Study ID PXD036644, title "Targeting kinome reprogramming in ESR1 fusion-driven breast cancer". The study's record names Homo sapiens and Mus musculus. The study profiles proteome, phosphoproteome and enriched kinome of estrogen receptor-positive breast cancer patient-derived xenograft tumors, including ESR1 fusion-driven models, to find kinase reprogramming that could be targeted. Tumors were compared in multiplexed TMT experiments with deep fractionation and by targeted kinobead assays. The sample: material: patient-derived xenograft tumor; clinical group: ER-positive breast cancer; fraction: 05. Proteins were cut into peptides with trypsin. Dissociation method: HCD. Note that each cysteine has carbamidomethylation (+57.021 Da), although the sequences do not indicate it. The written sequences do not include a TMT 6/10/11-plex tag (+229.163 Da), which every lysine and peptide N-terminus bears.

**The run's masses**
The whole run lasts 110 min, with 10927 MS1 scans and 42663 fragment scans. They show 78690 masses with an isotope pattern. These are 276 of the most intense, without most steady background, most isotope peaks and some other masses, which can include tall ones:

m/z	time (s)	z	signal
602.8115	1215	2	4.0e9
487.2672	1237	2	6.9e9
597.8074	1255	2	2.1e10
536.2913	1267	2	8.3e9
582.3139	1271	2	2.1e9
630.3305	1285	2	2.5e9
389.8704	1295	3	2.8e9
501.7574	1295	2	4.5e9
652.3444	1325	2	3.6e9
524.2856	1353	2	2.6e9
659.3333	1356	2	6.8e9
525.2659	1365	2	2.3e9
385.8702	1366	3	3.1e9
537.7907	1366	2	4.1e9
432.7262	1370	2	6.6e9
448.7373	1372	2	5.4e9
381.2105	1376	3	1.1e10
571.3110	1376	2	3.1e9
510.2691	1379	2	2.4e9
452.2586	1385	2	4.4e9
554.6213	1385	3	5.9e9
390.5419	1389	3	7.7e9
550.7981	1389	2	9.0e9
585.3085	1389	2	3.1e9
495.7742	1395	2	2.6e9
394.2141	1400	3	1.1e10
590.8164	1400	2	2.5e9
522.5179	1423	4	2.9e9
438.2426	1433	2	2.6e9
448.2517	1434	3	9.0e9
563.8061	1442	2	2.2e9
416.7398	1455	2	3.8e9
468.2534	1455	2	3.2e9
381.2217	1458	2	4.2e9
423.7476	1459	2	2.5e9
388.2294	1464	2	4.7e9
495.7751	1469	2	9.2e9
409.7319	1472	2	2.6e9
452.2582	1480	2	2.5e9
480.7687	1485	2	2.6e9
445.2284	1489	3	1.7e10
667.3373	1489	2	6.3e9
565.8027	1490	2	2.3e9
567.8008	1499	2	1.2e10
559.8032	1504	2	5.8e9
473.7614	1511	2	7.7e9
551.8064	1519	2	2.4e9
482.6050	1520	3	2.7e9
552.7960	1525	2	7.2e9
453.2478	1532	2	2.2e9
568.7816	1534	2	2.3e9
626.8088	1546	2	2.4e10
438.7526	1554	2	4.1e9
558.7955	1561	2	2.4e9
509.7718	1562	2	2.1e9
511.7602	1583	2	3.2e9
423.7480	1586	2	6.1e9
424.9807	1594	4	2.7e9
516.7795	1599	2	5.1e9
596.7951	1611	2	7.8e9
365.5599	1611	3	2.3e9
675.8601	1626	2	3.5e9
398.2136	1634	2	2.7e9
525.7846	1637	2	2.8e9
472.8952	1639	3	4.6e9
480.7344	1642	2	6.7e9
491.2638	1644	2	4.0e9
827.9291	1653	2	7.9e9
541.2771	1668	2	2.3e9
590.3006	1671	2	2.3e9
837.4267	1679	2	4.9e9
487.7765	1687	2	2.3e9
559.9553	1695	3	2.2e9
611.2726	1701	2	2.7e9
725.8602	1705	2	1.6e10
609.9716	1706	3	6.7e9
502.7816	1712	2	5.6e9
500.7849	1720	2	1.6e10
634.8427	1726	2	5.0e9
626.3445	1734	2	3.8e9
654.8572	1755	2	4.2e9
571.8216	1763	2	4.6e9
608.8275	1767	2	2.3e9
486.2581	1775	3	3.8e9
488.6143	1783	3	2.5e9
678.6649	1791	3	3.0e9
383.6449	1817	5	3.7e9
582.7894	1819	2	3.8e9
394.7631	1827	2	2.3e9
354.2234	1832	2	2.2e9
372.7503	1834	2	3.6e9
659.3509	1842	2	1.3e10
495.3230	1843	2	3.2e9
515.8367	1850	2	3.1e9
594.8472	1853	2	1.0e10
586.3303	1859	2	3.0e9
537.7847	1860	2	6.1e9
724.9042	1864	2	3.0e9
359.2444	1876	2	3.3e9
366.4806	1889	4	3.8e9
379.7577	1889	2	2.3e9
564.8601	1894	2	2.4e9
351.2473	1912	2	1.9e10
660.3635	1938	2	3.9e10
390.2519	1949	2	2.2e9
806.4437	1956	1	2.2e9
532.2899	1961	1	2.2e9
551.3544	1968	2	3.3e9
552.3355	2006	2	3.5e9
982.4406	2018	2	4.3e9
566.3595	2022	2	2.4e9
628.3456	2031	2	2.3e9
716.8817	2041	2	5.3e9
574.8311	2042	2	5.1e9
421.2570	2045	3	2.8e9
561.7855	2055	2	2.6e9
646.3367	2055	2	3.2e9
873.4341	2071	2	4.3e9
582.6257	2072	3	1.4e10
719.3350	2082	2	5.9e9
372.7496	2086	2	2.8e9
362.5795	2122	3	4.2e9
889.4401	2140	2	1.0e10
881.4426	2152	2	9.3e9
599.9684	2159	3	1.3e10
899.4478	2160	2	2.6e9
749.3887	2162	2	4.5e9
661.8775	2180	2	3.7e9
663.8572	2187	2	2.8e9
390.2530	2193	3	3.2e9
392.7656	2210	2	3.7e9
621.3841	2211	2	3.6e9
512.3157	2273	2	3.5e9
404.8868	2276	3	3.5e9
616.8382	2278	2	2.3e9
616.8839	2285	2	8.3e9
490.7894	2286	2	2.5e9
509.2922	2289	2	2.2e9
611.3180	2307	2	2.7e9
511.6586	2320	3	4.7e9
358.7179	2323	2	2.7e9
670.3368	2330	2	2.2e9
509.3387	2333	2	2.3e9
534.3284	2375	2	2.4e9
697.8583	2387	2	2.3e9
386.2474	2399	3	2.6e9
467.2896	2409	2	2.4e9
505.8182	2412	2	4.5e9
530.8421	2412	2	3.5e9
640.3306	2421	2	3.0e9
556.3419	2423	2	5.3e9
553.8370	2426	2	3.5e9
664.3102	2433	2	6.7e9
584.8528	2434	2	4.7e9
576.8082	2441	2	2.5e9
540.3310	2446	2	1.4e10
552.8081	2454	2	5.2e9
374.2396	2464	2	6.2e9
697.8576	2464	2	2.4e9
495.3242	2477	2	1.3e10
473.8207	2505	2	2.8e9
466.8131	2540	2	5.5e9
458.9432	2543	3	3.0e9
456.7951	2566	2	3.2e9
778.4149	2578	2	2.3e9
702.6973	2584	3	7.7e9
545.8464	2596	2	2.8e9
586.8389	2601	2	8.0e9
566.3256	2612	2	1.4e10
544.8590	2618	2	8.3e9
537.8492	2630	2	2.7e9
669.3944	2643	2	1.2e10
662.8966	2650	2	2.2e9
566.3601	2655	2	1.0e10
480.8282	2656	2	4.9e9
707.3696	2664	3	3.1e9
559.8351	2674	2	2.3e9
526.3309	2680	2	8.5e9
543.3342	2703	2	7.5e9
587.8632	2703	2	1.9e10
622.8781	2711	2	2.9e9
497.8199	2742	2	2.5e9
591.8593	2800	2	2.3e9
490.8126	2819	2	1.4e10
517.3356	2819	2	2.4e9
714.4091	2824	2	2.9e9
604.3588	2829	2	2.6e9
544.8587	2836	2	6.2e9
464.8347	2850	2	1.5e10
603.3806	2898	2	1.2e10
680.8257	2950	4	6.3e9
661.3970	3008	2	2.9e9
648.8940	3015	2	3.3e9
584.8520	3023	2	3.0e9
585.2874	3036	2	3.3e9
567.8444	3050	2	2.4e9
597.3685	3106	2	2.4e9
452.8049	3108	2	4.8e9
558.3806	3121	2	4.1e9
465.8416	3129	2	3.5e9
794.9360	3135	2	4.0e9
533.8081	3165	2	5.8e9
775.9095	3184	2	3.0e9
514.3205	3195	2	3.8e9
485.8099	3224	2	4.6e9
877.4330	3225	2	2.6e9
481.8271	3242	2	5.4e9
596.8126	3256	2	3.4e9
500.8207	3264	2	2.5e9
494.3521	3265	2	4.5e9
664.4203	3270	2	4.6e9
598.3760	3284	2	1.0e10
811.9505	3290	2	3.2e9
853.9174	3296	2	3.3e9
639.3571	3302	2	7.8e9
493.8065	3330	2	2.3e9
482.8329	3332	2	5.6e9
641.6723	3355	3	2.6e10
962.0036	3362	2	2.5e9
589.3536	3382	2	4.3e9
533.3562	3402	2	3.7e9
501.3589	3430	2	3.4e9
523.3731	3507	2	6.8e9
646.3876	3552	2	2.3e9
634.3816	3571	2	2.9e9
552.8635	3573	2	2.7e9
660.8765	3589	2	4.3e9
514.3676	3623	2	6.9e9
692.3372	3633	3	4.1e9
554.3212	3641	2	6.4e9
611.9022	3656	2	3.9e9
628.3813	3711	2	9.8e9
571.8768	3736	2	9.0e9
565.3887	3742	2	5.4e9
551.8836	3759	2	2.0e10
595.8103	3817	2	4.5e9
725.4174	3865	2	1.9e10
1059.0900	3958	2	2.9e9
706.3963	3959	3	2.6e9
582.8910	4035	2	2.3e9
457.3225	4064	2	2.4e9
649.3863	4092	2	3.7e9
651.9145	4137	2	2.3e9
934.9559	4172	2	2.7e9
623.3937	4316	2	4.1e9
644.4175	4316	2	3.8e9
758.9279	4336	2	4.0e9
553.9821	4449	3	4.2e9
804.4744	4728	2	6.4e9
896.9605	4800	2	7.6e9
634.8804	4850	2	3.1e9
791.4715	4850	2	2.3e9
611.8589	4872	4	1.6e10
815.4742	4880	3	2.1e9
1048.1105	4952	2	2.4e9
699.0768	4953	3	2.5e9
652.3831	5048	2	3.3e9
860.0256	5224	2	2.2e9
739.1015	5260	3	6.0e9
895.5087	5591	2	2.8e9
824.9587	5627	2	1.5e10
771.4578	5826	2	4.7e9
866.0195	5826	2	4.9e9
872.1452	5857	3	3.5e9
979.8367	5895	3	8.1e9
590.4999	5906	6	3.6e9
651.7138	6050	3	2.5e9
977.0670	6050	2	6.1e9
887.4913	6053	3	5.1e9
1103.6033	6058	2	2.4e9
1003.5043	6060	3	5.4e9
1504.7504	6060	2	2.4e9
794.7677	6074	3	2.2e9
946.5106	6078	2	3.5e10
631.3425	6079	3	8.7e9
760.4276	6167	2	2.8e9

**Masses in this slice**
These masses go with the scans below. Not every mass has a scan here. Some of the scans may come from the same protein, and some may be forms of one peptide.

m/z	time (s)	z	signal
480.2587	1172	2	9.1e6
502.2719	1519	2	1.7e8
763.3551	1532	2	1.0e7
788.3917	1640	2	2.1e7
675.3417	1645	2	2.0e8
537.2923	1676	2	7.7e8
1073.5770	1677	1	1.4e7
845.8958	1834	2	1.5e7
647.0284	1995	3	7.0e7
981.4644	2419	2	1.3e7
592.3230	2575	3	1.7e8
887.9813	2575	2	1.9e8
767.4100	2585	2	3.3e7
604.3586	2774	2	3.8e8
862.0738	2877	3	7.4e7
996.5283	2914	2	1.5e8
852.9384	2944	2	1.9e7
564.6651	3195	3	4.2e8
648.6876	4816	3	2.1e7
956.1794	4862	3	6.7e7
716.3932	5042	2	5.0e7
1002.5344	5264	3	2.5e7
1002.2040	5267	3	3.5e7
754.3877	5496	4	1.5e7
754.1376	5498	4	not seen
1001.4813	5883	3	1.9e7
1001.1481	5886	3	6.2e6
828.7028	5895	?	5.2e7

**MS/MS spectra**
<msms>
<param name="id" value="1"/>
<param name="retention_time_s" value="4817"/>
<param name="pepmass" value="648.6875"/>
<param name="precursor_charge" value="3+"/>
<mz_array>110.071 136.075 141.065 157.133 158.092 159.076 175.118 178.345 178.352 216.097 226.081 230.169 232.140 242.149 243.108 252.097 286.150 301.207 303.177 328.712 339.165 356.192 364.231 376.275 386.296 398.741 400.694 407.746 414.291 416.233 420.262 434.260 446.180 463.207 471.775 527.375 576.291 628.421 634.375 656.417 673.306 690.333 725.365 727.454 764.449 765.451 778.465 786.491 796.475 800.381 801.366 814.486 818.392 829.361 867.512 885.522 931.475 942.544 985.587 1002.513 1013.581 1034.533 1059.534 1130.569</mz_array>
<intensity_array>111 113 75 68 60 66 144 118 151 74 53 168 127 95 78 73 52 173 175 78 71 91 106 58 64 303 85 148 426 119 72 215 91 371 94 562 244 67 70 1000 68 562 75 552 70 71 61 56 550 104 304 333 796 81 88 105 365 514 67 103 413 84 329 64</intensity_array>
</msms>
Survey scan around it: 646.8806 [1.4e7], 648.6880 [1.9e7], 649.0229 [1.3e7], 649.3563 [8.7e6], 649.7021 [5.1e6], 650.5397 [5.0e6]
Best candidate: AILEASAGAIQNLCAGR [99%]
Source protein: Catenin delta-1 (CTNND1, O60716)
Annotation: 141.065 (internal AS-H2O), 158.092 (y1-NH3), 159.076 (internal AS), 175.118 (y1), 216.097 (internal SAG), 230.169 (whole tag), 232.140 (y2), 242.149 (internal IQ), 243.108 (internal QN), 286.150 (y3-NH3), 301.207 (b1), 303.177 (y3), 356.192 (internal IQN), 386.296 (a2), 414.291 (b2), 446.180 (y4-NH3), 463.207 (y4), 527.375 (b3), 576.291 (y5), 628.421 (a4), 656.417 (b4), 673.306 (y6-NH3), 690.333 (y6), 727.454 (b5), 786.491 (a6), 796.475 (b6-H2O), 801.366 (y7-NH3), 814.486 (b6), 818.392 (y7), 867.512 (b7-H2O), 885.522 (b7), 931.475 (y8), 942.544 (b8), 985.587 (a9), 1002.513 (y9), 1013.581 (b9), 1059.534 (y10), 1130.569 (y11)

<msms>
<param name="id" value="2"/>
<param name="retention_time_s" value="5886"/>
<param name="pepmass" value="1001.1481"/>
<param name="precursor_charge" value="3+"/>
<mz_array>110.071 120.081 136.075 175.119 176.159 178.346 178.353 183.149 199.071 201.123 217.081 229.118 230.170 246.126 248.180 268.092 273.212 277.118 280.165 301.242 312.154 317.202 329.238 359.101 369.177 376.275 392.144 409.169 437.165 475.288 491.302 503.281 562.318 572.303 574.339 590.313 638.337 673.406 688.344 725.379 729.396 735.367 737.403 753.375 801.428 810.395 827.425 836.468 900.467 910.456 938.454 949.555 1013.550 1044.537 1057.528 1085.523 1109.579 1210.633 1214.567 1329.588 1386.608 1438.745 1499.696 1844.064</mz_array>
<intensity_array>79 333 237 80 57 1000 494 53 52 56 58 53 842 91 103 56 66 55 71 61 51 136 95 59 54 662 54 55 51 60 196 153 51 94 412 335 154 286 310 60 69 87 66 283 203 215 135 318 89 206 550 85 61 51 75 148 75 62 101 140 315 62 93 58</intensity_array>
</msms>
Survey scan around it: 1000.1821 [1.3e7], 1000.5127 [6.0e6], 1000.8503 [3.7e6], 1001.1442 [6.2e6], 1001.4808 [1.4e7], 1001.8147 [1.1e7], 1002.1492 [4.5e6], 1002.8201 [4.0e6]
Best candidate: SWSYGQFEDGILDTCLYVM(ox)DK [99%]
Source protein: Coagulation factor XIII A chain (F13a1, Q8BH61, Mus musculus)
Annotation: 120.081 (imm F), 136.075 (imm Y), 199.071 (internal DT-H2O), 201.123 (internal LD-CO), 217.081 (internal DT), 229.118 (internal LD), 230.170 (whole tag), 277.118 (internal FE), 317.202 (b1), 376.275 (y1), 392.144 (internal FED), 475.288 (a2), 491.302 (y2), 503.281 (b2), 562.318 (a3), 572.303 (b3-H2O), 574.339 (y3-CH4SO), 590.313 (b3), 638.337 (y3), 673.406 (y4-CH4SO), 725.379 (a4), 735.367 (b4-H2O), 737.403 (y4), 753.375 (b4), 810.395 (b5), 836.468 (y5-CH4SO), 900.467 (y5), 910.456 (a6), 938.454 (b6), 949.555 (y6-CH4SO), 1013.550 (y6), 1057.528 (a7), 1085.523 (b7), 1109.579 (y7-CH4SO), 1210.633 (y8-CH4SO), 1214.567 (b8), 1329.588 (b9), 1386.608 (b10), 1438.745 (y10-CH4SO), 1499.696 (b11)

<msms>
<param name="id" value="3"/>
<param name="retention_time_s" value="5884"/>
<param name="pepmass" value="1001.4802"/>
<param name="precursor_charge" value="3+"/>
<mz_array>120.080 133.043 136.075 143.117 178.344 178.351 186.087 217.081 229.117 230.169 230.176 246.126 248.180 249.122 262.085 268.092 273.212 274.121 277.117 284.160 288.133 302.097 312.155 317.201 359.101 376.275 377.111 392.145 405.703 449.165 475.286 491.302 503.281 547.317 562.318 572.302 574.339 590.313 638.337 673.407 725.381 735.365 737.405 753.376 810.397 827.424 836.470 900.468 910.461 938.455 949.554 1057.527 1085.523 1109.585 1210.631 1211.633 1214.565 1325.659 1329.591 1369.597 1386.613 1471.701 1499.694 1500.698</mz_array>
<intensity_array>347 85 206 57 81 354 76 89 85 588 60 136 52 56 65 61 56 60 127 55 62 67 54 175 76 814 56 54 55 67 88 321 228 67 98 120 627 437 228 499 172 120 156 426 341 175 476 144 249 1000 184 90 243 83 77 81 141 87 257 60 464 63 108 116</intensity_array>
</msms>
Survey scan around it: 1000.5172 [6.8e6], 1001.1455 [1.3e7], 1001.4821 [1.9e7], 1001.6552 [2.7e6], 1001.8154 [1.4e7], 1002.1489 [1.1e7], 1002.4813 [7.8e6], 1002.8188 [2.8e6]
Best candidate: SWSYGQFEDGILDTCLYVM(ox)DK isolated at M+1 [99%]
Source protein: Coagulation factor XIII A chain (F13a1, Q8BH61, Mus musculus)
Annotation: 120.080 (imm F), 133.043 (imm C(cam)), 136.075 (imm Y), 186.087 (internal GQ), 217.081 (internal DT), 229.117 (internal LD), 230.169 (whole tag), 246.126 (internal CL-CO), 249.122 (internal FE-CO), 262.085 (internal TC), 274.121 (internal CL), 277.117 (internal FE), 302.097 (internal EDG), 317.201 (b1), 359.101 (internal DTC-H2O), 376.275 (y1), 377.111 (internal DTC), 392.145 (internal FED), 449.165 (internal FEDG), 475.286 (a2), 491.302 (y2), 503.281 (b2), 562.318 (a3), 572.302 (b3-H2O), 574.339 (y3-CH4SO), 590.313 (b3), 638.337 (y3), 673.407 (y4-CH4SO), 725.381 (a4), 735.365 (b4-H2O), 737.405 (y4), 753.376 (b4), 810.397 (b5), 836.470 (y5-CH4SO), 900.468 (y5), 910.461 (a6), 938.455 (b6), 949.554 (y6-CH4SO), 1057.527 (a7), 1085.523 (b7), 1109.585 (y7-CH4SO), 1210.631 (y8-CH4SO), 1211.633 (y8-CH4SO M+1), 1214.565 (b8), 1325.659 (y9-CH4SO), 1329.591 (b9), 1369.597 (b10-NH3), 1386.613 (b10), 1471.701 (a11), 1499.694 (b11), 1500.698 (b11 M+1)

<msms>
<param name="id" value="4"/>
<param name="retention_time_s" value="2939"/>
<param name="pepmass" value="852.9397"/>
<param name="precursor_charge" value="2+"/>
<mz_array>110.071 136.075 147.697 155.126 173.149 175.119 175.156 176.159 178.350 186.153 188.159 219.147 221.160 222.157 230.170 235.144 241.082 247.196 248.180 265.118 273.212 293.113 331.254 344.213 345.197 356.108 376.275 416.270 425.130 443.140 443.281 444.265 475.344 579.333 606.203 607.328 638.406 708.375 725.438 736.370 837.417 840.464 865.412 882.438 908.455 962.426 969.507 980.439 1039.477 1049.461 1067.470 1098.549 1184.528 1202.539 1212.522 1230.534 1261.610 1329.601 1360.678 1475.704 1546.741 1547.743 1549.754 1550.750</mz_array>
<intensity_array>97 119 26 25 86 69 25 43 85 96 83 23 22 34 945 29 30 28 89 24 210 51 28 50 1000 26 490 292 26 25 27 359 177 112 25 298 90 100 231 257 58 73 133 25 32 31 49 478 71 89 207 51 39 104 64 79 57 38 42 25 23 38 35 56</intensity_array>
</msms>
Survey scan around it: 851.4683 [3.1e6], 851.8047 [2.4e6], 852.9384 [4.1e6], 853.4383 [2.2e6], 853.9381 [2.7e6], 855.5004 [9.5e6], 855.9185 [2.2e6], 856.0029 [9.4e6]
Best candidate: DVYEEDSYVK [99%]
Source protein: Proto-oncogene tyrosine-protein kinase receptor Ret (RET, P07949)
Annotation: 136.075 (imm Y), 230.170 (whole tag), 265.118 (internal YE-CO), 293.113 (internal YE), 345.197 (b1), 376.275 (y1), 416.270 (a2), 444.265 (b2), 475.344 (y2), 579.333 (a3), 607.328 (b3), 638.406 (y3), 708.375 (a4), 725.438 (y4), 736.370 (b4), 837.417 (a5), 840.464 (y5), 865.412 (b5), 962.426 (b6-H2O), 969.507 (y6), 980.439 (b6), 1039.477 (a7), 1049.461 (b7-H2O), 1067.470 (b7), 1098.549 (y7), 1202.539 (a8), 1212.522 (b8-H2O), 1230.534 (b8), 1261.610 (y8), 1329.601 (b9), 1360.678 (y9)

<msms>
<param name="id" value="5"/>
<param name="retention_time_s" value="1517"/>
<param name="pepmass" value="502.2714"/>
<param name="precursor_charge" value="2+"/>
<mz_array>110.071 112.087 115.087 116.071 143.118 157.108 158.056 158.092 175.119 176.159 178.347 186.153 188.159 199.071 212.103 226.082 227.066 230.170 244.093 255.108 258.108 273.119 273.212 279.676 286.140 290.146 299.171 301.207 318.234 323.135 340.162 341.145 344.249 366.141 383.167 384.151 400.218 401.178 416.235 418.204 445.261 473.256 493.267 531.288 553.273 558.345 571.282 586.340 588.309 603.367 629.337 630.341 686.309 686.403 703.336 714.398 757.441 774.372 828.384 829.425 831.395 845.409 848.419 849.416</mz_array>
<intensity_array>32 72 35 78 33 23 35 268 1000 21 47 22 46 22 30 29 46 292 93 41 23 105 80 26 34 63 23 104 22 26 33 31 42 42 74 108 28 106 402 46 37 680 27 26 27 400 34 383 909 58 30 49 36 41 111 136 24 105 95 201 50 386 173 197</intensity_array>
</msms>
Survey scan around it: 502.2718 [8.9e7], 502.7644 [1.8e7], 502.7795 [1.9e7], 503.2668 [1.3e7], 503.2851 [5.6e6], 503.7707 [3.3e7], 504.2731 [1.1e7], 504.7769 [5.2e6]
Best candidate: ADGIQDR [99%]
Source protein: Isoform 2 of Sorting nexin-18 (SNX18, Q96RF0-2) (or a close relative)
Annotation: 112.087 (imm R-NH3), 157.108 (y1-H2O), 158.092 (y1-NH3), 175.119 (y1), 230.170 (whole tag), 244.093 (internal QD), 273.119 (y2-NH3), 273.212 (a1), 286.140 (internal DGI), 290.146 (y2), 299.171 (internal GIQ), 301.207 (b1), 401.178 (y3-NH3), 416.235 (b2), 418.204 (y3), 445.261 (a3), 473.256 (b3), 493.267 (precursor-H2O 2+), 531.288 (y4), 558.345 (a4), 571.282 (y5-NH3), 586.340 (b4), 588.309 (y5), 686.309 (y6-NH3), 686.403 (a5), 703.336 (y6), 714.398 (b5), 829.425 (b6)

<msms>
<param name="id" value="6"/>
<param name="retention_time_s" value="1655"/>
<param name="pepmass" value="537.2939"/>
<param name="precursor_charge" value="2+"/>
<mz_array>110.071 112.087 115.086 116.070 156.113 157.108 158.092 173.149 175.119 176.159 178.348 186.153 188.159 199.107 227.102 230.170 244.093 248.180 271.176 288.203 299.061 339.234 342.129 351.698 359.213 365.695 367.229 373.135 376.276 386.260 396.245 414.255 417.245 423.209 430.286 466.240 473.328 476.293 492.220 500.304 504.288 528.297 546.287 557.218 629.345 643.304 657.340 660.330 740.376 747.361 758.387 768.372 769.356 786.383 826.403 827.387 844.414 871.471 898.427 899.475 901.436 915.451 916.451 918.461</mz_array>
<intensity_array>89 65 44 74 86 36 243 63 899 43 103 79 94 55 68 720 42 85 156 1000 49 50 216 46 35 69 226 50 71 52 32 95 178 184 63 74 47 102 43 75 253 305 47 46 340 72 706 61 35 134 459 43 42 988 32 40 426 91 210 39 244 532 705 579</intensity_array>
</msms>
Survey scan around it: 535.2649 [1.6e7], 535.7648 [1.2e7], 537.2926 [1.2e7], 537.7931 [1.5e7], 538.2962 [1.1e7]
Best candidate: PSNEELR [99%]
Source protein: Septin-11 (SEPTIN11, Q9NVA2)
Annotation: 112.087 (imm R-NH3), 157.108 (y1-H2O), 158.092 (y1-NH3), 175.119 (y1), 230.170 (whole tag), 244.093 (internal NE), 271.176 (y2-NH3), 288.203 (y2), 373.135 (internal NEE), 386.260 (a2), 396.245 (b2-H2O), 414.255 (b2), 417.245 (y3), 500.304 (a3), 528.297 (b3), 546.287 (y4), 629.345 (a4), 643.304 (y5-NH3), 657.340 (b4), 660.330 (y5), 747.361 (y6), 758.387 (a5), 768.372 (b5-H2O), 769.356 (b5-NH3), 786.383 (b5), 871.471 (a6), 899.475 (b6)

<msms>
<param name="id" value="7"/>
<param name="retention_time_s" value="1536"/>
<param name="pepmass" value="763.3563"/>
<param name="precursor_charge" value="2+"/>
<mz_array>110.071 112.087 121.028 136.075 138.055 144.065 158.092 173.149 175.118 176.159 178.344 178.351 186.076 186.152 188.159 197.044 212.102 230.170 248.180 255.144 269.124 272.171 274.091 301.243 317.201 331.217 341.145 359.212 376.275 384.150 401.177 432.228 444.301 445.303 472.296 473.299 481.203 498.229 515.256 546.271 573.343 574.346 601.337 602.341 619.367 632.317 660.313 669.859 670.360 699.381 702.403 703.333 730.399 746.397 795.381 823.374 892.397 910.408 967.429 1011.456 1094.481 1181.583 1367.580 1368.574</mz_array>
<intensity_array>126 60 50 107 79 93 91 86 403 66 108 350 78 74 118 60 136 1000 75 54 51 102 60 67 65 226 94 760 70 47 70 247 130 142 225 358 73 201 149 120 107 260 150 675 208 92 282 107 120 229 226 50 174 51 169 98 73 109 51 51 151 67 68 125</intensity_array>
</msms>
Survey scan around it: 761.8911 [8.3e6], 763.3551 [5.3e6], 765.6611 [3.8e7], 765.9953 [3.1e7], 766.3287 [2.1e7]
Best candidate: SDNNYSTPNER [99%]
Source protein: a variant or close relative of Catenin delta-1 (CTNND1, O60716)
Annotation: 112.087 (imm R-NH3), 136.075 (imm Y), 158.092 (y1-NH3), 175.118 (y1), 230.170 (whole tag), 317.201 (b1), 341.145 (internal PNE), 401.177 (y3-NH3), 432.228 (b2), 498.229 (y4-NH3), 515.256 (y4), 546.271 (b3), 632.317 (a4), 660.313 (b4), 703.333 (y6), 795.381 (a5), 823.374 (b5), 892.397 (b6-H2O), 910.408 (b6), 1011.456 (b7), 1094.481 (y9)

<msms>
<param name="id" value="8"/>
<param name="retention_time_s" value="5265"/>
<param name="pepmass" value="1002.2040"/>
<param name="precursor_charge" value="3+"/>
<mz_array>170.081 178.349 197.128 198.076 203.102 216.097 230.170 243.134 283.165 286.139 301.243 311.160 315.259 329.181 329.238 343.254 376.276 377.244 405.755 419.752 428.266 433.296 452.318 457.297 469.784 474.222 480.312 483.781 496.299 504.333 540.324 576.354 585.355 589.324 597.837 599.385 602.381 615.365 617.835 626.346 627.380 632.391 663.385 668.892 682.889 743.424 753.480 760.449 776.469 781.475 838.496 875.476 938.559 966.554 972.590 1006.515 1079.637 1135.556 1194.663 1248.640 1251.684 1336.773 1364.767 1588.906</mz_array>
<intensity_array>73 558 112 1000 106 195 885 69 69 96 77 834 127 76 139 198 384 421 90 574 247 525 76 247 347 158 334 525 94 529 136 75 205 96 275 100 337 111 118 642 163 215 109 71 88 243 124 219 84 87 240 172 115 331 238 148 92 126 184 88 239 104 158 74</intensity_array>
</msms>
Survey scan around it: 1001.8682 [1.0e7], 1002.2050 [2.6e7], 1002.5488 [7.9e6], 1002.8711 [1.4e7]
Best candidate: VQQM(ox)IGQIDGLISQLEMDQQAGK [90%]
Source protein: Mitochondrial proton/calcium exchanger protein (LETM1, O95202)
Annotation: 230.170 (whole tag), 286.139 (internal IDG), 301.243 (a1), 329.181 (internal ISQ), 329.238 (b1), 376.276 (y1), 433.296 (y2), 457.297 (b2), 504.333 (y3), 585.355 (b3), 615.365 (y4-NH3), 632.391 (y4), 743.424 (y5-NH3), 760.449 (y5), 781.475 (b5-CH4SO), 838.496 (b6-CH4SO), 875.476 (y6), 966.554 (b7-CH4SO), 1006.515 (y7), 1079.637 (b8-CH4SO), 1135.556 (y8), 1194.663 (b9-CH4SO), 1248.640 (y9), 1251.684 (b10-CH4SO), 1364.767 (b11-CH4SO)

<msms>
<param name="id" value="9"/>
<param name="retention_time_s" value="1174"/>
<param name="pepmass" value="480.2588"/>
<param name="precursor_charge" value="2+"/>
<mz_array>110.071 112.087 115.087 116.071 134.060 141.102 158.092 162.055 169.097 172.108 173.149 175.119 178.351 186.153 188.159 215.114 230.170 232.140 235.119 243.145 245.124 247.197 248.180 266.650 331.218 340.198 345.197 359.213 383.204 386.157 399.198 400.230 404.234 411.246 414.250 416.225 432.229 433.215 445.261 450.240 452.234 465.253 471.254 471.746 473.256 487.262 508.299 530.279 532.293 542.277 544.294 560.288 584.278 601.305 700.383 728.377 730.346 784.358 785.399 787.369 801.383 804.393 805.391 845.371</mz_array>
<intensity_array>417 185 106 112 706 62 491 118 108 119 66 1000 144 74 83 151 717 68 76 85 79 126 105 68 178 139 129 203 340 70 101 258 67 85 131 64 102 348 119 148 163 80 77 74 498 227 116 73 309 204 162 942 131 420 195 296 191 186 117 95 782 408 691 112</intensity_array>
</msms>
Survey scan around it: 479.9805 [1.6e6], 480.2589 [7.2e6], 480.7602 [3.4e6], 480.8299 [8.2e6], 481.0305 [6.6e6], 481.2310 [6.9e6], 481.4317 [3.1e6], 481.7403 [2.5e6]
Best candidate: ENSPAGR [95%]
Source protein: Major facilitator superfamily domain-containing protein 6 (MFSD6, Q6ZSS7)
Annotation: 112.087 (imm R-NH3), 141.102 (internal PA-CO), 158.092 (y1-NH3), 169.097 (internal PA), 175.119 (y1), 215.114 (y2-NH3), 230.170 (whole tag), 232.140 (y2), 331.218 (a1), 359.213 (b1), 383.204 (y4-NH3), 400.230 (y4), 445.261 (a2), 471.254 (precursor-H2O 2+), 471.746 (precursor-NH3 2+), 473.256 (b2), 487.262 (y5), 532.293 (a3), 542.277 (b3-H2O), 560.288 (b3), 584.278 (y6-NH3), 601.305 (y6), 700.383 (a5), 728.377 (b5), 785.399 (b6)

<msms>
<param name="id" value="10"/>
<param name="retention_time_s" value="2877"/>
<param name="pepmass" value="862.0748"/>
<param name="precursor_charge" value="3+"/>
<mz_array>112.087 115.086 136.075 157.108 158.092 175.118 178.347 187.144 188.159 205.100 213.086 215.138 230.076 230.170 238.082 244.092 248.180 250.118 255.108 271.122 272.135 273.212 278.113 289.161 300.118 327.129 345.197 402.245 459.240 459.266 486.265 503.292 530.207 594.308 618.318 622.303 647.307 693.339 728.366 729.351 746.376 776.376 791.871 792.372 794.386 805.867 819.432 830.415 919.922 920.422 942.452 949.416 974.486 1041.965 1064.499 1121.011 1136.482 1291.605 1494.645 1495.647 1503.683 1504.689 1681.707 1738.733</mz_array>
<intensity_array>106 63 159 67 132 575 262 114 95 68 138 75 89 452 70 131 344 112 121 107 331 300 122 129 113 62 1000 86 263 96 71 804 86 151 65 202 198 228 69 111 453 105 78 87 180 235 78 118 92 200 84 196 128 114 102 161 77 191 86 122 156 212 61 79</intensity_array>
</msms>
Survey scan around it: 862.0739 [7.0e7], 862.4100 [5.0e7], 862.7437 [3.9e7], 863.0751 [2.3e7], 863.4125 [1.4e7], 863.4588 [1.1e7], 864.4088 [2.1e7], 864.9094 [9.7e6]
Best candidate: N(deam)NYATMRPDSTEIDQDTINR [95%]
Source protein: Collagen alpha-2(VI) chain (Col6a2, Q02788, Mus musculus)
Annotation: 112.087 (imm R-NH3), 136.075 (imm Y), 157.108 (y1-H2O), 158.092 (y1-NH3), 175.118 (y1), 187.144 (internal TI-CO), 213.086 (internal PD), 215.138 (internal TI), 230.170 (whole tag), 244.092 (internal DQ), 250.118 (internal NY-CO), 272.135 (y2-NH3), 278.113 (internal NY), 289.161 (y2), 300.118 (internal PDS), 345.197 (b1), 402.245 (y3), 459.240 (b2), 486.265 (y4-NH3), 503.292 (y4), 530.207 (internal PDSTE), 594.308 (a3), 618.318 (y5), 622.303 (b3), 647.307 (b9 2+), 693.339 (b4), 728.366 (y6-H2O), 729.351 (y6-NH3), 746.376 (y6), 776.376 (b5-H2O), 794.386 (b5), 805.867 (b12 2+), 919.922 (b14 2+), 920.422 (b14 2+ M+1), 974.486 (y8), 1064.499 (b7-NH3), 1291.605 (y11), 1503.683 (y13), 1504.689 (y13 M+1)

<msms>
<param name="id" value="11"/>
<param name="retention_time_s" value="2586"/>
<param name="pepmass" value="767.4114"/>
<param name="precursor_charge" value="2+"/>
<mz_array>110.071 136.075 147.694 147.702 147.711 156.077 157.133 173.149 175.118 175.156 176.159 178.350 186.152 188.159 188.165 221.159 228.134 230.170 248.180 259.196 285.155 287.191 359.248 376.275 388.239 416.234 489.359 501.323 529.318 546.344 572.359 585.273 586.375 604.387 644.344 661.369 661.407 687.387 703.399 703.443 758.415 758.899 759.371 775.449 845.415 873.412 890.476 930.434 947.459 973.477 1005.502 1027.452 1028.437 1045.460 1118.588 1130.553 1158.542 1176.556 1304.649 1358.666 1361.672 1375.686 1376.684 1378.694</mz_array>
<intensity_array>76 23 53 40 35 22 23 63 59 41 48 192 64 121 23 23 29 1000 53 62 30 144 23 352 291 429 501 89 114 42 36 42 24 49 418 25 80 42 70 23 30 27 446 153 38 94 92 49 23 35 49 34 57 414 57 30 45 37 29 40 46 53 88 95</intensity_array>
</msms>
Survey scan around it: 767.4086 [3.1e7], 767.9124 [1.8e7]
Best candidate: GELDDNGDLK [99%]
Source protein: INO80 complex subunit B (INO80B, Q9C086)
Annotation: 230.170 (whole tag), 259.196 (a1), 287.191 (b1), 359.248 (y1-NH3), 376.275 (y1), 388.239 (a2), 416.234 (b2), 489.359 (y2), 501.323 (a3), 529.318 (b3), 586.375 (y3-H2O), 604.387 (y3), 644.344 (b4), 661.407 (y4), 758.899 (precursor-NH3 2+), 759.371 (b5), 775.449 (y5), 845.415 (a6), 873.412 (b6), 890.476 (y6), 930.434 (b7), 1005.502 (y7), 1027.452 (b8-H2O), 1028.437 (b8-NH3), 1045.460 (b8), 1118.588 (y8), 1130.553 (a9), 1158.542 (b9)

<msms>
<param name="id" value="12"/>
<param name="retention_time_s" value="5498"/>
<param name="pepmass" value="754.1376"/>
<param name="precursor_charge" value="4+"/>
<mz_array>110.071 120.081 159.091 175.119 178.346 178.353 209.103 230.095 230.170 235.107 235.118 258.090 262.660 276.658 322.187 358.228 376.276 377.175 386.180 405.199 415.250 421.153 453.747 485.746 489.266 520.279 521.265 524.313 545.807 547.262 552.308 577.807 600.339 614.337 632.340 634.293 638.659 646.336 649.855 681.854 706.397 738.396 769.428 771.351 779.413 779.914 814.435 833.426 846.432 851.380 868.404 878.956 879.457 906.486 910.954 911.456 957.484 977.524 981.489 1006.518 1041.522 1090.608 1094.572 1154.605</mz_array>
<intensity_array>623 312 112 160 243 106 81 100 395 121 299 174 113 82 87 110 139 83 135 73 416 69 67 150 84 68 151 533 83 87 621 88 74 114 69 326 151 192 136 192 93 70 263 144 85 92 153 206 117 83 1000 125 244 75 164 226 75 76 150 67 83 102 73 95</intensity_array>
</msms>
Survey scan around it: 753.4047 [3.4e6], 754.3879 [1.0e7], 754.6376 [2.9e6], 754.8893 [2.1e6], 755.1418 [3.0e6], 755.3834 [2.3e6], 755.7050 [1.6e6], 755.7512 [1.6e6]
Best candidate: M(ox)EIVDHALHALTDEVIIPHSGWER [99%]
Source protein: Catenin delta-1 (CTNND1, O60716)
Annotation: 110.071 (imm H), 159.091 (imm W), 175.119 (y1), 209.103 (internal HA), 230.170 (whole tag), 235.118 (internal PH), 322.187 (internal HAL), 377.175 (y6-H2O 2+), 386.180 (y6 2+), 485.746 (b6 2+), 521.265 (b7 2+), 547.262 (y4), 577.807 (b8 2+), 634.293 (y5), 646.336 (b9 2+), 681.854 (b10 2+), 738.396 (b11 2+), 769.428 (b5-CH4SO), 771.351 (y6), 779.914 (b12-H2O 2+), 833.426 (b5), 846.432 (b13 2+), 851.380 (y7-NH3), 868.404 (y7), 906.486 (b6-CH4SO), 910.954 (b14 2+), 911.456 (b14 2+ M+1), 977.524 (b7-CH4SO), 981.489 (y8), 1041.522 (b7), 1090.608 (b8-CH4SO), 1094.572 (y9), 1154.605 (b8)

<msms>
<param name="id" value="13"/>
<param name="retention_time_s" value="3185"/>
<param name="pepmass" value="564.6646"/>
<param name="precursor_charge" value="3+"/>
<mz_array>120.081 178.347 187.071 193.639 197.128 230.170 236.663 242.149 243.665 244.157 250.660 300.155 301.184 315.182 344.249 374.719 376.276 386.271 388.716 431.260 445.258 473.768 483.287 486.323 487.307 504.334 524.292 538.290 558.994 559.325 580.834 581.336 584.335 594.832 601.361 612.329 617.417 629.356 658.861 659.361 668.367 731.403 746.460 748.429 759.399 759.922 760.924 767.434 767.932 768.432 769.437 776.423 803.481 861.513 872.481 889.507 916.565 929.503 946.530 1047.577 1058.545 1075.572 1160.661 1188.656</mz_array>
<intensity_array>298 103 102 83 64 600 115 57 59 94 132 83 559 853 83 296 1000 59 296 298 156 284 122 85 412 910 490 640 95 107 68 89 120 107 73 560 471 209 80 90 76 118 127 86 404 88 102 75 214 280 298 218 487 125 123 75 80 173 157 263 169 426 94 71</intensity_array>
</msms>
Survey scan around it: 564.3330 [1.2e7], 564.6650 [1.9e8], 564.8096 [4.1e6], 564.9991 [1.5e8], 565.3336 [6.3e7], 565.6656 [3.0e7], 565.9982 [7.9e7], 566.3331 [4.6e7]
Best candidate: RNEFLGELQK [99%]
Source protein: Septin-11 (SEPTIN11, Q9NVA2) (or a close relative)
Annotation: 120.081 (imm F), 187.071 (internal GE), 193.639 (b1 2+), 230.170 (whole tag), 242.149 (b2-NH3 2+), 244.157 (y2-NH3 2+), 250.660 (b2 2+), 300.155 (internal LGE), 315.182 (b3 2+), 376.276 (y1), 386.271 (b1), 388.716 (b4 2+), 445.258 (b5 2+), 473.768 (b6 2+), 483.287 (b2-NH3), 486.323 (y2-H2O), 487.307 (y2-NH3), 504.334 (y2), 538.290 (b7 2+), 558.994 (precursor-NH3 3+), 559.325 (precursor-NH3 3+ M+1), 594.832 (b8 2+), 601.361 (a3), 612.329 (b3-NH3), 617.417 (y3), 629.356 (b3), 658.861 (b9 2+), 659.361 (b9 2+ M+1), 746.460 (y4), 748.429 (a4), 759.399 (b4-NH3), 776.423 (b4), 803.481 (y5), 861.513 (a5), 872.481 (b5-NH3), 889.507 (b5), 916.565 (y6), 929.503 (b6-NH3), 946.530 (b6), 1047.577 (a7), 1058.545 (b7-NH3), 1075.572 (b7), 1160.661 (a8), 1188.656 (b8)

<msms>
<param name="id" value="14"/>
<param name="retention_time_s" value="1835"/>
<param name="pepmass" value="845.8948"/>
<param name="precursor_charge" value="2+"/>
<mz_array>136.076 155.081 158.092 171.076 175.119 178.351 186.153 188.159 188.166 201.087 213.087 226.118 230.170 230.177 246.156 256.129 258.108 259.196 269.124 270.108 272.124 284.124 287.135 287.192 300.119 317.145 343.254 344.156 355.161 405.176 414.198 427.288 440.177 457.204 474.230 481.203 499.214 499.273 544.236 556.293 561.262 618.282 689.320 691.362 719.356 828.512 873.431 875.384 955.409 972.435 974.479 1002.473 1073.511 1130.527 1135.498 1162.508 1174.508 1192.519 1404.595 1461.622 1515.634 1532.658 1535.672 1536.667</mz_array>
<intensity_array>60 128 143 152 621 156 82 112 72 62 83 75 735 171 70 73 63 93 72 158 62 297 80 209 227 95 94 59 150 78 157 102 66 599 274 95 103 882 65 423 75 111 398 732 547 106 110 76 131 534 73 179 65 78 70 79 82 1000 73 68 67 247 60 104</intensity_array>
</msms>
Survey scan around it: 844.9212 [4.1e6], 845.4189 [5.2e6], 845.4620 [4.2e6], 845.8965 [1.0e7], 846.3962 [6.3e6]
Best candidate: GPDGYPGEAGSP(ox)GER [75%]
Source protein: Collagen alpha-2(VI) chain (Col6a2, Q02788, Mus musculus), if the peptide is right
Annotation: 136.076 (imm Y), 155.081 (internal PG), 158.092 (y1-NH3), 171.076 (internal P(ox)G), 175.119 (y1), 201.087 (internal EA), 213.087 (internal PD), 230.170 (whole tag), 258.108 (internal GEA), 259.196 (a1), 270.108 (internal PDG), 284.124 (internal PGE), 287.135 (y2-NH3), 287.192 (b1), 300.119 (internal P(ox)GE), 344.156 (y3-NH3), 355.161 (internal PGEA), 457.204 (y4-NH3), 474.230 (y4), 499.214 (internal PGEAGS), 499.273 (b3), 544.236 (y5-NH3), 556.293 (b4), 561.262 (y5), 618.282 (y6), 689.320 (y7), 691.362 (a5), 719.356 (b5), 873.431 (b7), 875.384 (y9), 955.409 (y10-NH3), 972.435 (y10), 974.479 (a8), 1002.473 (b8), 1073.511 (b9), 1130.527 (b10), 1135.498 (y11), 1174.508 (y12-H2O), 1192.519 (y12), 1404.595 (y14)

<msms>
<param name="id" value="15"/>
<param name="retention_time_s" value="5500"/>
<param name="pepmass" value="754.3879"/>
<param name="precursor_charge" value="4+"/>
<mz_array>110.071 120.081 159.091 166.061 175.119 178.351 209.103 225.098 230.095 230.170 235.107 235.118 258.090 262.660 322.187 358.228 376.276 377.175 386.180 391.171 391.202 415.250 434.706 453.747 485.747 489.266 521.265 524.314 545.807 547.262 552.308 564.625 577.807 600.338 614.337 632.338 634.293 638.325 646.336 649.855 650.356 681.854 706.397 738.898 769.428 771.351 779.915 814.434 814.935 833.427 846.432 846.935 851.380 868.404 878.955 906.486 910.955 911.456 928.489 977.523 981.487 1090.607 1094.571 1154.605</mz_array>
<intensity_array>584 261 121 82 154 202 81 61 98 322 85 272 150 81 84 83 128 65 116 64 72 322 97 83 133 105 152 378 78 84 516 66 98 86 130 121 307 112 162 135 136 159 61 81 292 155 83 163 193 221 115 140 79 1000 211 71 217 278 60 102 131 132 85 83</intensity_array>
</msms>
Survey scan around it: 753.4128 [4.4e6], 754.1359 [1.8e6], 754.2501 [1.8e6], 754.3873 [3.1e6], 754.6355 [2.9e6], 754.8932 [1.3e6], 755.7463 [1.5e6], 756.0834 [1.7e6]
Best candidate: M(ox)EIVDHALHALTDEVIIPHSGWER isolated at M+1 [99%]
Source protein: Catenin delta-1 (CTNND1, O60716)
Annotation: 110.071 (imm H), 159.091 (imm W), 175.119 (y1), 209.103 (internal HA), 225.098 (internal HS), 230.170 (whole tag), 235.118 (internal PH), 322.187 (internal HAL), 377.175 (y6-H2O 2+), 386.180 (y6 2+), 434.706 (y7 2+), 485.747 (b6 2+), 521.265 (b7 2+), 547.262 (y4), 564.625 (b13 3+), 577.807 (b8 2+), 634.293 (y5), 646.336 (b9 2+), 681.854 (b10 2+), 769.428 (b5-CH4SO), 771.351 (y6), 779.915 (b12-H2O 2+), 833.427 (b5), 846.432 (b13 2+), 846.935 (b13 2+ M+1), 851.380 (y7-NH3), 868.404 (y7), 906.486 (b6-CH4SO), 910.955 (b14 2+), 911.456 (b14 2+ M+1), 977.523 (b7-CH4SO), 981.487 (y8), 1090.607 (b8-CH4SO), 1094.571 (y9), 1154.605 (b8)

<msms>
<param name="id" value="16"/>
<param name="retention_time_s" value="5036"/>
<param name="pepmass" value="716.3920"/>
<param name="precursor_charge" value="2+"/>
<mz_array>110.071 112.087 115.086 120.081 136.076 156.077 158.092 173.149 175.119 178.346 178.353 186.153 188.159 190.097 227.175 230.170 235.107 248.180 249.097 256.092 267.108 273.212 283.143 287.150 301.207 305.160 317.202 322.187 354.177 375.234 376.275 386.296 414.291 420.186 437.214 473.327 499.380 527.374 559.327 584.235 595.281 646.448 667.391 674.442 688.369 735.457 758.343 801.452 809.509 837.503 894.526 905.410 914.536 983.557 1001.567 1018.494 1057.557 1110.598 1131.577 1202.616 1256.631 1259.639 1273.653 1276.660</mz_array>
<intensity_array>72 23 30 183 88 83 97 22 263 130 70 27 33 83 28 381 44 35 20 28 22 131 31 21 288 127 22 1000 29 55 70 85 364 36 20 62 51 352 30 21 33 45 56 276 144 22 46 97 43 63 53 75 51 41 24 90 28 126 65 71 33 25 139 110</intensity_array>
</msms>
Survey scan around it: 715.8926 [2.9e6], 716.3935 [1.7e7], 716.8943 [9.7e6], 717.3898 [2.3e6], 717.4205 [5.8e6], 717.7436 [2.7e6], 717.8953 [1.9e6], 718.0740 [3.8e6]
Best candidate: ALLFYGTDFR [99%]
Source protein: GDP-fucose protein O-fucosyltransferase 4 (FUT11, Q495W5)
Annotation: 112.087 (imm R-NH3), 120.081 (imm F), 136.076 (imm Y), 158.092 (y1-NH3), 175.119 (y1), 227.175 (internal LL), 230.170 (whole tag), 273.212 (a1), 301.207 (b1), 305.160 (y2-NH3), 322.187 (y2), 386.296 (a2), 414.291 (b2), 420.186 (y3-NH3), 437.214 (y3), 499.380 (a3), 527.374 (b3), 595.281 (y5), 646.448 (a4), 674.442 (b4), 758.343 (y6), 809.509 (a5), 837.503 (b5), 894.526 (b6), 905.410 (y7), 1018.494 (y8), 1110.598 (b8), 1131.577 (y9)

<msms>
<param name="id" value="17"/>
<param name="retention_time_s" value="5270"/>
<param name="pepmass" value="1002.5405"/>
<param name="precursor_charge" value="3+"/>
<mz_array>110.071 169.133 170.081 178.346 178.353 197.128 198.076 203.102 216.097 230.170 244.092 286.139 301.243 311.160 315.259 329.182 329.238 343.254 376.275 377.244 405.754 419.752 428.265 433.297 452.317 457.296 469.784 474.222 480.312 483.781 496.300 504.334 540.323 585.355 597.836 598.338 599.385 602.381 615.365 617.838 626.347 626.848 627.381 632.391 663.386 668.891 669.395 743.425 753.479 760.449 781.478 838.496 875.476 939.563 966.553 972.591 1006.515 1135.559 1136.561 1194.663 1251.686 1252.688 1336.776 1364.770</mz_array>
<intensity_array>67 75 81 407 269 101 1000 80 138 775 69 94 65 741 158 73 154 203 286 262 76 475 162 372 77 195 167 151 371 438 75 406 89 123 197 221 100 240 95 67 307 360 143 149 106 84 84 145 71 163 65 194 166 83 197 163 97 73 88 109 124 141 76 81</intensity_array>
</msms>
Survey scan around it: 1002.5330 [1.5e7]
Best candidate: VQQM(ox)IGQIDGLISQLEMDQQAGK isolated at M+1 [85%]
Source protein: Mitochondrial proton/calcium exchanger protein (LETM1, O95202)
Annotation: 230.170 (whole tag), 301.243 (a1), 329.238 (b1), 376.275 (y1), 433.297 (y2), 457.296 (b2), 504.334 (y3), 585.355 (b3), 615.365 (y4-NH3), 632.391 (y4), 743.425 (y5-NH3), 760.449 (y5), 781.478 (b5-CH4SO), 838.496 (b6-CH4SO), 875.476 (y6), 966.553 (b7-CH4SO), 1006.515 (y7), 1135.559 (y8), 1136.561 (y8 M+1), 1194.663 (b9-CH4SO), 1251.686 (b10-CH4SO), 1252.688 (b10-CH4SO M+1), 1364.770 (b11-CH4SO)

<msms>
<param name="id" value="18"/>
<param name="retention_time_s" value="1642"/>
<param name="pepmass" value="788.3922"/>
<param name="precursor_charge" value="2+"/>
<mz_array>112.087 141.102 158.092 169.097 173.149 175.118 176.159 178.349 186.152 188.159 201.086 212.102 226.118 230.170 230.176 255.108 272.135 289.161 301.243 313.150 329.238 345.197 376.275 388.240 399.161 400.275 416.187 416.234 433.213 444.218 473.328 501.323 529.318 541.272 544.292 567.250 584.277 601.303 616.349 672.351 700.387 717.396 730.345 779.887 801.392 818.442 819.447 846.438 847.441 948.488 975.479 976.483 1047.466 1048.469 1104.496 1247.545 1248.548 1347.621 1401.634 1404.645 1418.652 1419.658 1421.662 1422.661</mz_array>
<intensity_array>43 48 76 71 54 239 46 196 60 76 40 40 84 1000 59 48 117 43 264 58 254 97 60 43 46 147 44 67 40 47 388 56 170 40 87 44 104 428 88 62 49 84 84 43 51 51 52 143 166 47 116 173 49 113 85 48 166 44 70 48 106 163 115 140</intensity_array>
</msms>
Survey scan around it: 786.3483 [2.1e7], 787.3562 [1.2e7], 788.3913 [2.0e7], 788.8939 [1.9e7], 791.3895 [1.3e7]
Best candidate: VAESTEEPAGSNR [99%]
Source protein: Homocysteine-responsive endoplasmic reticulum-resident ubiquitin-like domain member 1 protein (HERPUD1, Q15011)
Annotation: 112.087 (imm R-NH3), 158.092 (y1-NH3), 175.118 (y1), 226.118 (internal PAG), 230.170 (whole tag), 272.135 (y2-NH3), 289.161 (y2), 301.243 (a1), 313.150 (internal PAGS), 329.238 (b1), 400.275 (b2), 416.187 (y4-NH3), 433.213 (y4), 501.323 (a3), 529.318 (b3), 584.277 (y6-NH3), 601.303 (y6), 616.349 (b4), 717.396 (b5), 730.345 (y7), 818.442 (a6), 819.447 (a6 M+1), 846.438 (b6), 975.479 (b7), 1047.466 (y10), 1247.545 (y12)

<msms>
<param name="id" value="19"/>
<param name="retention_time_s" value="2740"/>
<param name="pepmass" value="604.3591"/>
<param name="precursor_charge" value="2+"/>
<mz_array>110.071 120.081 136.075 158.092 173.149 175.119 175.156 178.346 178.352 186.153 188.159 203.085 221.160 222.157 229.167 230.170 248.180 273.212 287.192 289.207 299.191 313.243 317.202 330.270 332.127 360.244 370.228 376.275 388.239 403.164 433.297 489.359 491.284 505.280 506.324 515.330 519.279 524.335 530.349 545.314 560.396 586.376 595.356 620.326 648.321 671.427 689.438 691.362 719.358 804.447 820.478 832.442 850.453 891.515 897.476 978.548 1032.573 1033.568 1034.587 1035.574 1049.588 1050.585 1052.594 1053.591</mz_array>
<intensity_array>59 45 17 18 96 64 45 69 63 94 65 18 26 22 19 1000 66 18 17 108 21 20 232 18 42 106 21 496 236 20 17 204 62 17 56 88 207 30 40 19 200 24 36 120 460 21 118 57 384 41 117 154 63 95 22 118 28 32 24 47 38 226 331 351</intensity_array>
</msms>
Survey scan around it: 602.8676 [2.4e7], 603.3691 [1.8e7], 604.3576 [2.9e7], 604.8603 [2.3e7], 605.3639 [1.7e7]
Best candidate: SAMEALK [99%]
Source protein: GDNF family receptor alpha-1 (GFRA1, P56159)
Annotation: 203.085 (internal AM), 230.170 (whole tag), 289.207 (a1), 317.202 (b1), 332.127 (internal AME), 360.244 (a2), 370.228 (b2-H2O), 376.275 (y1), 388.239 (b2), 403.164 (internal AMEA), 489.359 (y2), 491.284 (a3), 519.279 (b3), 560.396 (y3), 595.356 (precursor-H2O 2+), 620.326 (a4), 648.321 (b4), 671.427 (y4-H2O), 689.438 (y4), 691.362 (a5), 719.358 (b5), 804.447 (a6), 820.478 (y5), 832.442 (b6), 891.515 (y6)

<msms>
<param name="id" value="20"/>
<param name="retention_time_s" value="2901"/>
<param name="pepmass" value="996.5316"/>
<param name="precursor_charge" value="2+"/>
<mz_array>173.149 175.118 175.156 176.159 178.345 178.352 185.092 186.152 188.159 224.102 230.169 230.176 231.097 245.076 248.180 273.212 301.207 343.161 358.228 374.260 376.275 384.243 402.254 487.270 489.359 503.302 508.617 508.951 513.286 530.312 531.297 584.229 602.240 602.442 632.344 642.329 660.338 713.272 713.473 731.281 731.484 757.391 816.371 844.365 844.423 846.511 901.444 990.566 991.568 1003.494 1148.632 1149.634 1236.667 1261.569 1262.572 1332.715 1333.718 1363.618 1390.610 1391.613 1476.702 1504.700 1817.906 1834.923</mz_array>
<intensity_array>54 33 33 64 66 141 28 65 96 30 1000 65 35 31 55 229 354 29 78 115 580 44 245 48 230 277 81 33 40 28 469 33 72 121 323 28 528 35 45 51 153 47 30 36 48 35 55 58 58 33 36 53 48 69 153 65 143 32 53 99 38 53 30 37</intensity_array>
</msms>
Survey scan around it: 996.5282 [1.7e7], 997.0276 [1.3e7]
Best candidate: ATEEPSGTGSDELIK [99%]
Source protein: Caveolae-associated protein 1 (Cavin1, O54724, Mus musculus)
Annotation: 185.092 (internal PS), 230.169 (whole tag), 231.097 (internal TE), 245.076 (internal DE), 273.212 (a1), 301.207 (b1), 343.161 (internal PSGT), 374.260 (a2), 376.275 (y1), 384.243 (b2-H2O), 402.254 (b2), 487.270 (y7-NH3 2+), 489.359 (y2), 503.302 (a3), 513.286 (b3-H2O), 531.297 (b3), 602.442 (y3), 632.344 (a4), 642.329 (b4-H2O), 660.338 (b4), 713.473 (y4-H2O), 731.484 (y4), 757.391 (b5), 844.423 (b6), 846.511 (y5), 901.444 (b7), 990.566 (y7), 991.568 (y7 M+1), 1148.632 (y9), 1261.569 (b11), 1332.715 (y11), 1390.610 (b12)

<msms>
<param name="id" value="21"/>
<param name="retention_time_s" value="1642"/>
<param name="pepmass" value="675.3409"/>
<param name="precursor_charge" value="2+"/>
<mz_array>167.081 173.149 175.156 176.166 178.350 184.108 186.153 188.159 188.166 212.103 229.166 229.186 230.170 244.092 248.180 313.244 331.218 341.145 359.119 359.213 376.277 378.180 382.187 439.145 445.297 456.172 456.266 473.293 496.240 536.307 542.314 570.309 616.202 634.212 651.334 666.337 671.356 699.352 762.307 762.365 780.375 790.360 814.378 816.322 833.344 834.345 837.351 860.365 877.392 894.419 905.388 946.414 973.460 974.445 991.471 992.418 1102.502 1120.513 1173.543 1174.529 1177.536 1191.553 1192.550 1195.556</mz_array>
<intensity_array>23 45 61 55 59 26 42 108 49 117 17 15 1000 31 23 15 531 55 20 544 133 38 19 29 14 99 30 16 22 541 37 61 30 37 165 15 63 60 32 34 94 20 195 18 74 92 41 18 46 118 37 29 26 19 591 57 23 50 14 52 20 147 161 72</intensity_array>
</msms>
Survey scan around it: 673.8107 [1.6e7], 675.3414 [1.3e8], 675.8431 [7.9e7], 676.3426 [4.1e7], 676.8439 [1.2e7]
Best candidate: EPNEDCK [99%]
Source protein: Catenin delta-1 (CTNND1, O60716)
Annotation: 184.108 (internal PN-CO), 212.103 (internal PN), 230.170 (whole tag), 244.092 (internal NE), 331.218 (a1), 341.145 (internal PNE), 359.119 (internal NED), 359.213 (b1), 376.277 (y1), 456.172 (internal PNED), 456.266 (b2), 496.240 (y6 2+), 536.307 (y2), 542.314 (a3), 570.309 (b3), 616.202 (internal PNEDC), 651.334 (y3), 666.337 (precursor-H2O 2+), 671.356 (a4), 699.352 (b4), 762.365 (y4-H2O), 780.375 (y4), 814.378 (b5), 877.392 (y5-NH3), 894.419 (y5), 973.460 (y6-H2O), 974.445 (y6-NH3), 991.471 (y6)

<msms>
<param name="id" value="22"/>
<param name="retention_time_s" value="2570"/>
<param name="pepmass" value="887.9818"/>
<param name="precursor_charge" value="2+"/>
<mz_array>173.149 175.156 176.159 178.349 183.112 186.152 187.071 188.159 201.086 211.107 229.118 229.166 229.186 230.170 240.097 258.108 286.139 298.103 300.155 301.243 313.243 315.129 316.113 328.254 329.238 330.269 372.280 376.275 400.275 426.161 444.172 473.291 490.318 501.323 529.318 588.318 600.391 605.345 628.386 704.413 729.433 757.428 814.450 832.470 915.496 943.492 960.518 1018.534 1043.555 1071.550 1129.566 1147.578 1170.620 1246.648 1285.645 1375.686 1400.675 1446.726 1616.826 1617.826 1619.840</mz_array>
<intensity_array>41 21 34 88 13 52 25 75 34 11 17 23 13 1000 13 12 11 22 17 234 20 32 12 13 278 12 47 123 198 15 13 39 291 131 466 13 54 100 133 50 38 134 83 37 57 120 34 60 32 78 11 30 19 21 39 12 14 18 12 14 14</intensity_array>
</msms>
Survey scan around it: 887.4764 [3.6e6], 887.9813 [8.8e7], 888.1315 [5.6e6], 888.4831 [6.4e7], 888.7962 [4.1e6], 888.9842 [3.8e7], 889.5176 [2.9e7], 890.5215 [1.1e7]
Best candidate: VAEVEGEQVDNK [99%]
Source protein: Mitochondrial proton/calcium exchanger protein (LETM1, O95202)
Annotation: 187.071 (internal EG), 201.086 (internal AE), 211.107 (internal EV-H2O), 229.118 (internal EV), 230.170 (whole tag), 240.097 (internal EQ-H2O), 258.108 (internal EQ), 286.139 (internal VEG), 298.103 (internal EGE-H2O), 300.155 (internal AEV), 301.243 (a1), 315.129 (internal GEQ), 316.113 (internal EGE), 329.238 (b1), 372.280 (a2), 376.275 (y1), 400.275 (b2), 444.172 (internal EGEQ), 473.291 (y2-NH3), 490.318 (y2), 501.323 (a3), 529.318 (b3), 588.318 (y3-NH3), 600.391 (a4), 605.345 (y3), 628.386 (b4), 704.413 (y4), 729.433 (a5), 757.428 (b5), 814.450 (b6), 832.470 (y5), 915.496 (a7), 943.492 (b7), 1018.534 (y7), 1043.555 (a8), 1071.550 (b8), 1129.566 (y8-H2O), 1147.578 (y8), 1170.620 (b9), 1246.648 (y9), 1285.645 (b10), 1375.686 (y10), 1446.726 (y11)

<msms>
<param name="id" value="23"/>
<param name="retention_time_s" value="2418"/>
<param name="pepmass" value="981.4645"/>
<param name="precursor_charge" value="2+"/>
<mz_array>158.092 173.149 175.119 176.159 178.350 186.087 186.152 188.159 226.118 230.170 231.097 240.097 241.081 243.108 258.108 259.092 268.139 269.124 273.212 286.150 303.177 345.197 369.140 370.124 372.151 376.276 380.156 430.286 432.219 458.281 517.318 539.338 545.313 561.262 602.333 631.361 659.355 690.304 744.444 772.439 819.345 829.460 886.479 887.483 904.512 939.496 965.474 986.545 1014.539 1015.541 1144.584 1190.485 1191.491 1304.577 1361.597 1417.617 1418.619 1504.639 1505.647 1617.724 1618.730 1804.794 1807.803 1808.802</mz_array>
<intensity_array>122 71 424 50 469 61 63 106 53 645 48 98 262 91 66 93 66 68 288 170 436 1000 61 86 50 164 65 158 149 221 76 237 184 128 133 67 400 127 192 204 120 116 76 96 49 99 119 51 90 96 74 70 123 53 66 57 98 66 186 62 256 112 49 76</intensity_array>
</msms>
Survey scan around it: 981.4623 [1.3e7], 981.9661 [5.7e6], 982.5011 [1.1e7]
Best candidate: DLSGGLGGQEEEEEQR [99%]
Source protein: INO80 complex subunit B (INO80B, Q9C086)
Annotation: 158.092 (y1-NH3), 175.119 (y1), 186.087 (internal GQ), 230.170 (whole tag), 231.097 (internal EE-CO), 240.097 (internal QE-H2O), 241.081 (internal EE-H2O), 243.108 (internal GGQ), 258.108 (internal QE), 259.092 (internal EE), 286.150 (y2-NH3), 303.177 (y2), 345.197 (b1), 372.151 (internal GGQE), 430.286 (a2), 432.219 (y3), 458.281 (b2), 517.318 (a3), 545.313 (b3), 561.262 (y4), 602.333 (b4), 631.361 (a5), 659.355 (b5), 690.304 (y5), 744.444 (a6), 772.439 (b6), 819.345 (y6), 829.460 (b7), 886.479 (b8), 986.545 (a9), 1014.539 (b9), 1015.541 (b9 M+1), 1190.485 (y10), 1417.617 (y13), 1418.619 (y13 M+1), 1504.639 (y14), 1617.724 (y15)

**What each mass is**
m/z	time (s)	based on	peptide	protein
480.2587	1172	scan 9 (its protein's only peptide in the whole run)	ENSPAGR	MFSD6 (rests on one peptide)
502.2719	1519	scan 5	ADGIQDR	SNX18 (or a close relative)
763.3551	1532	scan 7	SDNNYSTPNER	a variant or close relative of CTNND1
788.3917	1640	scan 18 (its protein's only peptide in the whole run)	VAESTEEPAGSNR	HERPUD1 (rests on one peptide)
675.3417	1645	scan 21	EPNEDCK	CTNND1
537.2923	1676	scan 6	PSNEELR	SEPTIN11
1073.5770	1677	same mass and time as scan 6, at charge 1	PSNEELR	SEPTIN11
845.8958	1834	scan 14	GPDGYPGEAGSP(ox)GER (uncertain)	Col6a2, if the peptide is right
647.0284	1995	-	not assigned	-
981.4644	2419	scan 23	DLSGGLGGQEEEEEQR	INO80B
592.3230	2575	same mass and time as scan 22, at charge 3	VAEVEGEQVDNK	LETM1
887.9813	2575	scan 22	VAEVEGEQVDNK	LETM1
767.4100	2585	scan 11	GELDDNGDLK	INO80B
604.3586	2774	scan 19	SAMEALK	GFRA1
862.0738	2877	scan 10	N(deam)NYATMRPDSTEIDQDTINR	Col6a2
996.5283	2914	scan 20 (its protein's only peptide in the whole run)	ATEEPSGTGSDELIK	Cavin1 (rests on one peptide)
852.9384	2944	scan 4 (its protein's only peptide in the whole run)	DVYEEDSYVK	RET (rests on one peptide)
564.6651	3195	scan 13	RNEFLGELQK	SEPTIN11 (or a close relative)
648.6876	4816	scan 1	AILEASAGAIQNLCAGR	CTNND1
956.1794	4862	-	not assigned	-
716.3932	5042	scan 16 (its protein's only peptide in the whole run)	ALLFYGTDFR	FUT11 (rests on one peptide)
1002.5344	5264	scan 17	VQQM(ox)IGQIDGLISQLEMDQQAGK isolated at M+1	LETM1
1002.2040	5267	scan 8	VQQM(ox)IGQIDGLISQLEMDQQAGK	LETM1
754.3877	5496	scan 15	M(ox)EIVDHALHALTDEVIIPHSGWER isolated at M+1	CTNND1
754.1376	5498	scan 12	M(ox)EIVDHALHALTDEVIIPHSGWER	CTNND1
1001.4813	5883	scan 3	SWSYGQFEDGILDTCLYVM(ox)DK isolated at M+1	F13a1
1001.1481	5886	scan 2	SWSYGQFEDGILDTCLYVM(ox)DK	F13a1
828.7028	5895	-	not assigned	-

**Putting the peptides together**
- Scans 1, 7, 12, 15 and 21: 4 peptides of Catenin delta-1 (CTNND1, O60716) or of its close relatives.
- Scans 6 and 13: 2 peptides of Septin-11 (SEPTIN11, Q9NVA2). These scans cover residues 8-14 and 327-336 of its 429 residues. 1 of the peptides could also come from a close relative.
- Scans 8, 17 and 22: 2 peptides of Mitochondrial proton/calcium exchanger protein (LETM1, O95202). These scans cover residues 452-463 and 612-634 of its 739 residues.
- Scans 11 and 23: 2 peptides of INO80 complex subunit B (INO80B, Q9C086). These scans cover residues 136-151 and 159-168 of its 356 residues.